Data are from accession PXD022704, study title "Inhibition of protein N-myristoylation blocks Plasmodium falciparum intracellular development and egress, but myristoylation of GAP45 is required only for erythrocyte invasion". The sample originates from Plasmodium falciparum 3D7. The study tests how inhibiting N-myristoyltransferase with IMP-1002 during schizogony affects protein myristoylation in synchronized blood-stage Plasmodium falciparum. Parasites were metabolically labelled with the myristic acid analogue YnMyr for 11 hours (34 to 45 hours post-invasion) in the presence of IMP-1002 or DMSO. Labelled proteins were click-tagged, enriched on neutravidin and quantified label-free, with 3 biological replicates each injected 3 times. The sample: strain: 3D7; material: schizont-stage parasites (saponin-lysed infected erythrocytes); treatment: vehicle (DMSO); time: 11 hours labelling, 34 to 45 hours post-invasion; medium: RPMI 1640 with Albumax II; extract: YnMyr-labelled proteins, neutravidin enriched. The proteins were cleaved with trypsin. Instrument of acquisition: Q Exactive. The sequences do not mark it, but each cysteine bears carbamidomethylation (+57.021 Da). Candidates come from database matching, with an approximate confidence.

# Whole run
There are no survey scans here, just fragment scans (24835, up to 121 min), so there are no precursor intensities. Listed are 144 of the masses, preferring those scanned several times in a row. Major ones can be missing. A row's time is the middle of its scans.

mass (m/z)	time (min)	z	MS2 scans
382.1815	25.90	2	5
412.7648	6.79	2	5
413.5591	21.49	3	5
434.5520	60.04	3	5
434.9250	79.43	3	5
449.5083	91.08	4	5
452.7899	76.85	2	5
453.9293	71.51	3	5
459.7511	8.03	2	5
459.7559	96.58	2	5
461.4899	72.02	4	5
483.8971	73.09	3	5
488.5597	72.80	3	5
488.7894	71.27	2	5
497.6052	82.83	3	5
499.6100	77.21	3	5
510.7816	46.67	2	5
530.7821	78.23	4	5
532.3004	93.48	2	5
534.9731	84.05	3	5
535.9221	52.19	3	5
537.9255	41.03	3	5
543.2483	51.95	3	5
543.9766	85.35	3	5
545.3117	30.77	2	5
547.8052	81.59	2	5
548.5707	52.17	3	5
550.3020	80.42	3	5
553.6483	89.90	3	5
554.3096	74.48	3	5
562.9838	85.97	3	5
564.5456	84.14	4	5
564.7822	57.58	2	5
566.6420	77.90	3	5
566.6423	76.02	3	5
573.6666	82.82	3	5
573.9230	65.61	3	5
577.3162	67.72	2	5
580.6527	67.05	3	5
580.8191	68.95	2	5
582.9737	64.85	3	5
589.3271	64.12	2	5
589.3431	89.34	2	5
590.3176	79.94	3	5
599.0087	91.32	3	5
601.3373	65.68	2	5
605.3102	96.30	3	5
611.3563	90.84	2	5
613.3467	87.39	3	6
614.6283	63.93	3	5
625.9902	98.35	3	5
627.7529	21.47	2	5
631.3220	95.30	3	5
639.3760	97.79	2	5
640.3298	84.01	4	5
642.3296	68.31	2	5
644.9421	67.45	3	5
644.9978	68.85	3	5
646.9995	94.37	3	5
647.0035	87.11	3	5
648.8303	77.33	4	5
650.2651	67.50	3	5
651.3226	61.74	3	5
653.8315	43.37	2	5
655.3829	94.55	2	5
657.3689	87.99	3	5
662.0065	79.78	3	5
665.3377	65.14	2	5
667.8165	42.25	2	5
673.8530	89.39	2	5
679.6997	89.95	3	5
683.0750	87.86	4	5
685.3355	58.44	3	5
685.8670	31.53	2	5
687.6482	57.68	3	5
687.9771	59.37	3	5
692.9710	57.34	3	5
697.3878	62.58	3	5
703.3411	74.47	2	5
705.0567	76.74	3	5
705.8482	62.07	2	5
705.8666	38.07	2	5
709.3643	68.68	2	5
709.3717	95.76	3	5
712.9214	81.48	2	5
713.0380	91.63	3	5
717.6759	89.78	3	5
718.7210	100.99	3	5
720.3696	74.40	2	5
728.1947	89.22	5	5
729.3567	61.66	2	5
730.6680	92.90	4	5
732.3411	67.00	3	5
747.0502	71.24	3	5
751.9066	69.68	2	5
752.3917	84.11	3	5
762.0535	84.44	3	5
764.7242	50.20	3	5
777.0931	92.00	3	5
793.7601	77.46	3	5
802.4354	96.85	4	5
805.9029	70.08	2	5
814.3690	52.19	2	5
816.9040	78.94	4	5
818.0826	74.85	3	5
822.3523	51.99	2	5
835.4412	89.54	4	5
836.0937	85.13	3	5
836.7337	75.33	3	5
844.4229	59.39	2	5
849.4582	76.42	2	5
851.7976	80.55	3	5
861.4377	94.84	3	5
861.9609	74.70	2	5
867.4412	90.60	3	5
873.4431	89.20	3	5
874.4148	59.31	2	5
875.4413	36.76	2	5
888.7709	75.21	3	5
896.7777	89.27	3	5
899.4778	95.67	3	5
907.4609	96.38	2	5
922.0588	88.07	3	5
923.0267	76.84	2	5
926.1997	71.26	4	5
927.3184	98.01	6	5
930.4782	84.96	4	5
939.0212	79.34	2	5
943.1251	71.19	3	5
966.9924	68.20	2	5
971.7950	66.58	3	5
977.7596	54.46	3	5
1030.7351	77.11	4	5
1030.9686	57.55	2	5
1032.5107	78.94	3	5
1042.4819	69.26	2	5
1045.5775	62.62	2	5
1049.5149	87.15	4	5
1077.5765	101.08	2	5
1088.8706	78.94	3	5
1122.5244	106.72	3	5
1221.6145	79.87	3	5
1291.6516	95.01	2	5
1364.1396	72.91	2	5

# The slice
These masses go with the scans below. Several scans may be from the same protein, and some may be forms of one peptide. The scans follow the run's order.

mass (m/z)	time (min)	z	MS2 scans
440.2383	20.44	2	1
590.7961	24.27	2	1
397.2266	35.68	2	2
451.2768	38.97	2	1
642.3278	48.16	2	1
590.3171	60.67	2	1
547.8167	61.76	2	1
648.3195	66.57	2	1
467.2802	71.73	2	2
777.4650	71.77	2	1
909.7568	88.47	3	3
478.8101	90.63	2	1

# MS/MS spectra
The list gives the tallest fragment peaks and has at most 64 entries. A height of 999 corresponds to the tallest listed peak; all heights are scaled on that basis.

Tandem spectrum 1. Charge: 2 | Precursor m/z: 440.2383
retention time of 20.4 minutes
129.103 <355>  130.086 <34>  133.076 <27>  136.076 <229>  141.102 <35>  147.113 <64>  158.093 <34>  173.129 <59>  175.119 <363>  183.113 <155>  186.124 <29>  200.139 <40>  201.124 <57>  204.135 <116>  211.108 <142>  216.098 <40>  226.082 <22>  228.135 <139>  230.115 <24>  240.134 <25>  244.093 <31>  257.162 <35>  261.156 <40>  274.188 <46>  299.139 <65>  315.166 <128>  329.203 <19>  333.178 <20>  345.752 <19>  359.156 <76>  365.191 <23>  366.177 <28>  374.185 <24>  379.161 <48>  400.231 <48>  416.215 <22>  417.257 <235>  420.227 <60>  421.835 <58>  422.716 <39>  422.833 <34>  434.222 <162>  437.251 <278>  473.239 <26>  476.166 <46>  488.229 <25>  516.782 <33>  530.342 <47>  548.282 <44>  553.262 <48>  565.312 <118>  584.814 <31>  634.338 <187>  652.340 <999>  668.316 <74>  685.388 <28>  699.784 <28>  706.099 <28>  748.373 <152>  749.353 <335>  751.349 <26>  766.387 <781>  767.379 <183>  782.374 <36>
Peptide call: INSQYVR, probability 99%
Source protein: Patatin-like phospholipase, putative (PF3D7_1358000, A0A5K1K9G0)
Peak identities: imm. Y = 136.08, y1-NH3 = 158.09, y1 = 175.12, a2 = 200.14, b2-NH3 = 211.11, int(SQ) = 216.10, b2 = 228.14, y2-NH3 = 257.16, y2 = 274.19, b3 = 315.17, int(SQY) = 379.16, y3-NH3 = 420.23, y3 = 437.25, y4-NH3 = 548.28, y4 = 565.31, y5 = 652.34, y6-H2O = 748.37, y6-NH3 = 749.35, y6 = 766.39

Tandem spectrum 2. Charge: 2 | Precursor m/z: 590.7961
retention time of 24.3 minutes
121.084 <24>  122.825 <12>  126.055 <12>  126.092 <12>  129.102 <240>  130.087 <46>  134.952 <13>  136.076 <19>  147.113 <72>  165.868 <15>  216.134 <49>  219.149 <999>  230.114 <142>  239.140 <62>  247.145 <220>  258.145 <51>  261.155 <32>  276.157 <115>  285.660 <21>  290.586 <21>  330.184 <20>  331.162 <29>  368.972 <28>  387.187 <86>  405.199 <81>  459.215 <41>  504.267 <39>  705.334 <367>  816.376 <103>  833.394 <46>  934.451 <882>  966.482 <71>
Peptide call: FVTQNSVEEK, probability 99%
Source protein: Chromatin remodeling protein (PF3D7_1104200, Q8IIW0)
Peak identities: y1-H2O = 129.10, y1-NH3 = 130.09, y1 = 147.11, a2 = 219.15, int(TQ) = 230.11, b2 = 247.15, y2-H2O = 258.15, y2 = 276.16, b3-H2O = 330.18, y3-H2O = 387.19, y3 = 405.20, y8-NH3++ = 459.22, y4 = 504.27, y7-NH3 = 816.38, y7 = 833.39, y8 = 934.45

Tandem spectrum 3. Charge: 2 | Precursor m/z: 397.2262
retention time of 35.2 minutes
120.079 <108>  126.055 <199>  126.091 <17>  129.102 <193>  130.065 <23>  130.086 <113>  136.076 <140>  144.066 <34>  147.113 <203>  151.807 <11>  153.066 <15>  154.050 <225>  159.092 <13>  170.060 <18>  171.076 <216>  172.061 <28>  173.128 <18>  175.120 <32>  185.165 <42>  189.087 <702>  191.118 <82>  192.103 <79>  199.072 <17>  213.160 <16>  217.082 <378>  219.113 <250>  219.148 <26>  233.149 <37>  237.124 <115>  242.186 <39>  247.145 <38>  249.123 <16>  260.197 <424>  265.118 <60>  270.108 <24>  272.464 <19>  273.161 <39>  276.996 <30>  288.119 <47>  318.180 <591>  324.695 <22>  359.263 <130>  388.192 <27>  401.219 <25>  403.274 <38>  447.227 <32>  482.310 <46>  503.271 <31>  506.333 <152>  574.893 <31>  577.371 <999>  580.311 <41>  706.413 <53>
Peptide call: SEAFVIK, probability 95%
Source protein: Uncharacterized protein (PF3D7_1105300, Q8IIU9)
Peak identities: imm. F = 120.08, y1-H2O = 129.10, y1-NH3 = 130.09, y1 = 147.11, int(VI-CO) = 185.17, a2 = 189.09, int(AF-CO) = 191.12, b2-H2O = 199.07, int(VI) = 213.16, b2 = 217.08, int(AF) = 219.11, int(FV-CO) = 219.15, y2-H2O = 242.19, int(FV) = 247.15, y2 = 260.20, b3-H2O = 270.11, b3 = 288.12, int(AFV) = 318.18, y3 = 359.26, int(EAFV) = 447.23, y4 = 506.33, y5 = 577.37, y6 = 706.41

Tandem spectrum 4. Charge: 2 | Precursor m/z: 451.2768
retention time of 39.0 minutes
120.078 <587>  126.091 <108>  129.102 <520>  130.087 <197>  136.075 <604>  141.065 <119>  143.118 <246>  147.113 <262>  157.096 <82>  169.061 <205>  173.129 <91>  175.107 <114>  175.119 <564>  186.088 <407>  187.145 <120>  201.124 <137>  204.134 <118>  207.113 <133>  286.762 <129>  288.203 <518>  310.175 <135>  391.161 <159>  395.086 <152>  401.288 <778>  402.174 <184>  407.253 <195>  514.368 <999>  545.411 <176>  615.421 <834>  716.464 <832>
Peptide call: ANTTLLLR, probability 99%
Source protein: Patatin-like phospholipase, putative (PF3D7_1358000, A0A5K1K9G0)
Peak identities: b2-NH3 = 169.06, y1 = 175.12, b2 = 186.09, y2 = 288.20, y3 = 401.29, y4 = 514.37, y5 = 615.42, y6 = 716.46

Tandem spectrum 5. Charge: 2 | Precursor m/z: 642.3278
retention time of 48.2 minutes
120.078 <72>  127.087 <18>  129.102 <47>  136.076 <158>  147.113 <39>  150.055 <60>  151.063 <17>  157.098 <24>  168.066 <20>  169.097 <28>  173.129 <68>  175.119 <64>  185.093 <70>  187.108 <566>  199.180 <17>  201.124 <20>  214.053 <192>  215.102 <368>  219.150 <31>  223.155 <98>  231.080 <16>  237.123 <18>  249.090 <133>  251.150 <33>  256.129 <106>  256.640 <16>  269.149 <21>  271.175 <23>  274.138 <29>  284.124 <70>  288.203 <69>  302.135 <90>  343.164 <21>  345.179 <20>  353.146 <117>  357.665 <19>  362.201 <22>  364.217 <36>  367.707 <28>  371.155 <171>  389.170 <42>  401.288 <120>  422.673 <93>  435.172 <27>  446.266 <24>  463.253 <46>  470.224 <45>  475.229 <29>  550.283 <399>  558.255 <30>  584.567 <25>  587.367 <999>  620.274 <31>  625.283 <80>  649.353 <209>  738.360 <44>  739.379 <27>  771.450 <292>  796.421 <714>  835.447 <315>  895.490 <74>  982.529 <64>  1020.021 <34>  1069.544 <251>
Peptide call: DVSSVFVSTNTK, probability 99%
Source protein: Uncharacterized protein (PF3D7_1105300, Q8IIU9)
Peak identities: y1-H2O = 129.10, y1 = 147.11, a2 = 187.11, b2 = 215.10, a3 = 274.14, b3-H2O = 284.12, b3 = 302.14, y3-NH3 = 345.18, y3 = 362.20, b4-H2O = 371.16, b4 = 389.17, y4 = 463.25, b5-H2O = 470.22, y5 = 550.28, y6 = 649.35, y7 = 796.42, y8 = 895.49, y9 = 982.53, y10 = 1069.54

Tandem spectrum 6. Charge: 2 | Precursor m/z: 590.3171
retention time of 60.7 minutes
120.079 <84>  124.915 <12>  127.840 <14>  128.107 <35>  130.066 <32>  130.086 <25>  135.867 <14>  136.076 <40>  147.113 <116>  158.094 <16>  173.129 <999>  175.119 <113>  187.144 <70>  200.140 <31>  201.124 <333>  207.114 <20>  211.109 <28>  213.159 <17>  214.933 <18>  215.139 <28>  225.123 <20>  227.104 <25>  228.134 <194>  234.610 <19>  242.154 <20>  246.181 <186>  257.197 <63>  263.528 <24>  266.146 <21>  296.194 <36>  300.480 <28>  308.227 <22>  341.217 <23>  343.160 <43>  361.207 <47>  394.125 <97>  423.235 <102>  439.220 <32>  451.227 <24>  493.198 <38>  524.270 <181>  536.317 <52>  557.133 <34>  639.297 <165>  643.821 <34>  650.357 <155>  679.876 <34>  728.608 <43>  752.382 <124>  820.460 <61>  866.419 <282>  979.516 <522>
Peptide call: SILNLDYDVK, probability 99%
Source protein: Uncharacterized protein (PF3D7_1105300, Q8IIU9)
Peak identities: y1-NH3 = 130.09, imm. Y = 136.08, y1 = 147.11, a2 = 173.13, int(LN-CO) = 200.14, b2 = 201.12, int(LN) = 228.13, y2 = 246.18, b3-H2O = 296.19, int(ILN) = 341.22, int(NLD) = 343.16, y3 = 361.21, int(DYD) = 394.13, y4 = 524.27, y5 = 639.30, y6 = 752.38, y7 = 866.42, y8 = 979.52

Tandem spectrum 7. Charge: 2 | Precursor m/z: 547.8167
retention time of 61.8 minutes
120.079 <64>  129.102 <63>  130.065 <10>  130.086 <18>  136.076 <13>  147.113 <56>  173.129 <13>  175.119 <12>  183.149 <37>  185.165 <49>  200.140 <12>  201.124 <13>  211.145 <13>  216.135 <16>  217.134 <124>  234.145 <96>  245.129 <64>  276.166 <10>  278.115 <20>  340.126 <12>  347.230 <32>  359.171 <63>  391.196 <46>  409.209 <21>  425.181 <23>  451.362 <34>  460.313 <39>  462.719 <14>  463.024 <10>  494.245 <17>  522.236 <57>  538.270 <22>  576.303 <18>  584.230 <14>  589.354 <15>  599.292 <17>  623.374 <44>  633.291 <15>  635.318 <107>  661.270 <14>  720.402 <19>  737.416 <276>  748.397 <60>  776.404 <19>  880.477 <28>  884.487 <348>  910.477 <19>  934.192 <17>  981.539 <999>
Peptide call: IPFNYLISK, probability 99%
Source protein: Uncharacterized protein (PF3D7_1428000, Q8ILI5)
Peak identities: imm. F = 120.08, y1-H2O = 129.10, y1-NH3 = 130.09, imm. Y = 136.08, y1 = 147.11, int(IS-CO) = 173.13, a2 = 183.15, int(IS) = 201.12, b2 = 211.15, y2-H2O = 216.14, int(PF-CO) = 217.13, y2 = 234.15, int(PF) = 245.13, int(NY) = 278.12, y3 = 347.23, int(PFN) = 359.17, int(NYL) = 391.20, int(FNY) = 425.18, y4 = 460.31, int(PFNY) = 522.24, y5 = 623.37, b5 = 635.32, y6-NH3 = 720.40, y6 = 737.42, b6 = 748.40, y7 = 884.49, y8 = 981.54

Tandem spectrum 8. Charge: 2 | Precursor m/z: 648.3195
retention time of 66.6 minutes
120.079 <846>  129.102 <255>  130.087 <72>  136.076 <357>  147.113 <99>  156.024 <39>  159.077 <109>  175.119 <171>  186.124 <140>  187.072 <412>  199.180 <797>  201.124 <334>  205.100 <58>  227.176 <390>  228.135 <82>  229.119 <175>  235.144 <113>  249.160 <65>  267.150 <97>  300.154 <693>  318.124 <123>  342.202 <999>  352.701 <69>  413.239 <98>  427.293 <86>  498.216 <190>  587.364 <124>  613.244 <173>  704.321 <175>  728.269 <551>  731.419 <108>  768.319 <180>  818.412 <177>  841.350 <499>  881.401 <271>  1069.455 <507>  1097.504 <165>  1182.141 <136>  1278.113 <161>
Peptide call: LLDIIDDYCR, probability 99%
Source protein: Chromatin remodeling protein (PF3D7_1104200, Q8IIW0)
Peak identities: imm. Y = 136.08, y1 = 175.12, a2 = 199.18, int(LD-CO) = 201.12, b2 = 227.18, int(LD) = 229.12, y2-NH3 = 318.12, b3 = 342.20, y3 = 498.22, y4 = 613.24, y5 = 728.27, y6 = 841.35, y8 = 1069.46

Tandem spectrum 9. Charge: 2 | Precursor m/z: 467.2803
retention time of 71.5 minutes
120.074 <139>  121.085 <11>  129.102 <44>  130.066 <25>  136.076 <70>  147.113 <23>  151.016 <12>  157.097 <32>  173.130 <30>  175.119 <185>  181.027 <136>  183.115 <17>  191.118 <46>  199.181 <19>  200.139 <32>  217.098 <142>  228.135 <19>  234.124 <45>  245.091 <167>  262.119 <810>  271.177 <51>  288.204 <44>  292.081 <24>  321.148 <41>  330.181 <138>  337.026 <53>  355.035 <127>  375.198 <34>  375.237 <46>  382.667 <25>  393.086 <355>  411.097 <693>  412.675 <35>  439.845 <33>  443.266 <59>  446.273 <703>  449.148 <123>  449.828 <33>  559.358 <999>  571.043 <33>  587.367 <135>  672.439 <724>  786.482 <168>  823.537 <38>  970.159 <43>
Peptide call: FNILASLR, probability 99%
Source protein: very-long-chain (3R)-3-hydroxyacyl-CoA dehydratase (PF3D7_1331600, C0H5F1)
Peak identities: y1 = 175.12, int(NI-CO) = 200.14, int(NI) = 228.14, a2 = 234.12, b2-NH3 = 245.09, b2 = 262.12, y2-NH3 = 271.18, y2 = 288.20, y3 = 375.24, y4 = 446.27, y5 = 559.36, y6 = 672.44, y7 = 786.48

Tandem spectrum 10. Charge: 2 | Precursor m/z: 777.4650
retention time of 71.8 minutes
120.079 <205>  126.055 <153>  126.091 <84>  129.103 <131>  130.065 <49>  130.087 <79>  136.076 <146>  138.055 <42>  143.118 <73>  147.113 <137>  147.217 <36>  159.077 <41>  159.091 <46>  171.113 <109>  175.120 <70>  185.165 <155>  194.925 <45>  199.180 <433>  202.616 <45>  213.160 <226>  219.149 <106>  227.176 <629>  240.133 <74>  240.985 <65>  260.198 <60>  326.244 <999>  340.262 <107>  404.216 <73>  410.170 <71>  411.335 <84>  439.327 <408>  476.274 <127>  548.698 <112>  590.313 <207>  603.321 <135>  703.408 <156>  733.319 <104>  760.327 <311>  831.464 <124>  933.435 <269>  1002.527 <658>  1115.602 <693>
Peptide call: LIVLLGNQINSEIK, probability 99%
Source protein: Uncharacterized protein (PF3D7_0529400.1, A0A143ZXE1)
Peak identities: y1-H2O = 129.10, y1-NH3 = 130.09, int(LG-CO) = 143.12, y1 = 147.11, int(LG) = 171.11, int(IV-CO) = 185.17, a2 = 199.18, int(IV) = 213.16, b2 = 227.18, y2 = 260.20, b3 = 326.24, a4 = 411.34, b4 = 439.33, y4 = 476.27, y5 = 590.31, y6 = 703.41, y7 = 831.46, y9 = 1002.53, y10 = 1115.60

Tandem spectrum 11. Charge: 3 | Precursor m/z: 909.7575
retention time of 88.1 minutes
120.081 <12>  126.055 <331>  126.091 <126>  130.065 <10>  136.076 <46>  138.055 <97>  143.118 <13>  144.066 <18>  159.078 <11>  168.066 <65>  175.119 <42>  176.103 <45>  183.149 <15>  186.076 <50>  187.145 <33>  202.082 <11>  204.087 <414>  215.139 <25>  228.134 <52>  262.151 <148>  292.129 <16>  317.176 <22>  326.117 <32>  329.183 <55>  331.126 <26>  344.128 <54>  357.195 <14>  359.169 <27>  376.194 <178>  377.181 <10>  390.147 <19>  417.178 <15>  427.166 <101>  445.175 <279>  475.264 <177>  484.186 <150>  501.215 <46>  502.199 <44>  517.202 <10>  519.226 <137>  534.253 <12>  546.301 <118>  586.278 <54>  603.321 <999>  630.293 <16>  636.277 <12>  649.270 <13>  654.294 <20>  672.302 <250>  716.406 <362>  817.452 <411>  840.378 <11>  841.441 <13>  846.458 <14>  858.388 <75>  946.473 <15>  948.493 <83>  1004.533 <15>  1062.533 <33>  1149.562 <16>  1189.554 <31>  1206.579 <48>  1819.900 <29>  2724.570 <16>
Peptide call: no peptide assigned

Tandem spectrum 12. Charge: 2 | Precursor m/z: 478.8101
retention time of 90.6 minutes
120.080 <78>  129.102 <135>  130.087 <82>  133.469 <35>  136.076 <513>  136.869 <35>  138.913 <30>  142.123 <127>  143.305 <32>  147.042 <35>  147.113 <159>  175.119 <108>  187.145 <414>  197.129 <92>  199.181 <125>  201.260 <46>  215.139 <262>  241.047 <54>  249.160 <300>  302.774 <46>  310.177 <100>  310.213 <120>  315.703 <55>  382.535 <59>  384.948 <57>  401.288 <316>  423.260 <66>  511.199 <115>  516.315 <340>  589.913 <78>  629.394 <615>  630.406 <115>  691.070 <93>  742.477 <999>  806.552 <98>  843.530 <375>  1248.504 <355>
Peptide call: ITILDLLR, probability 99%
Source protein: Patatin-like phospholipase, putative (PF3D7_1358000, A0A5K1K9G0)
Peak identities: y1 = 175.12, a2 = 187.15, b2-H2O = 197.13, b2 = 215.14, b3-H2O = 310.21, y3 = 401.29, y4 = 516.32, y5 = 629.39, y6 = 742.48, y7 = 843.53

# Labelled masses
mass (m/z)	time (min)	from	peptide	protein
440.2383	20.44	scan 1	INSQYVR	Patatin-like phospholipase, putative (A0A5K1K9G0)
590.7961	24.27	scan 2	FVTQNSVEEK	Chromatin remodeling protein (Q8IIW0)
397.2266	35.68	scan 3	SEAFVIK	Uncharacterized protein (Q8IIU9)
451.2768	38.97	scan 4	ANTTLLLR	Patatin-like phospholipase, putative (A0A5K1K9G0)
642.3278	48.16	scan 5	DVSSVFVSTNTK	Uncharacterized protein (Q8IIU9)
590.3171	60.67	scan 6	SILNLDYDVK	Uncharacterized protein (Q8IIU9)
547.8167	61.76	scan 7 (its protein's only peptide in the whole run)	IPFNYLISK	Uncharacterized protein (Q8ILI5) (rests on one peptide)
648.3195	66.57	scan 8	LLDIIDDYCR	Chromatin remodeling protein (Q8IIW0)
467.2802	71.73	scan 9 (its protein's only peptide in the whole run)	FNILASLR	very-long-chain (3R)-3-hydroxyacyl-CoA dehydratase (C0H5F1) (rests on one peptide)
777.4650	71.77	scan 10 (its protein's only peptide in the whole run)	LIVLLGNQINSEIK	Uncharacterized protein (A0A143ZXE1) (rests on one peptide)
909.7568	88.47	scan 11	no label	-
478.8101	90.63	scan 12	ITILDLLR	Patatin-like phospholipase, putative (A0A5K1K9G0)

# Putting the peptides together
- Scans 1, 4 and 12: 3 peptides of Patatin-like phospholipase, putative (PF3D7_1358000, A0A5K1K9G0). These scans cover residues 281-287, 802-809 and 1997-2004 of its 2012 residues.
- Scans 2 and 8: 2 peptides of Chromatin remodeling protein (PF3D7_1104200, Q8IIW0). These scans cover residues 654-663 and 750-759 of its 1426 residues.
- Scans 3, 5 and 6: 3 peptides of Uncharacterized protein (PF3D7_1105300, Q8IIU9). These scans cover residues 149-155, 279-288 and 516-527 of its 730 residues.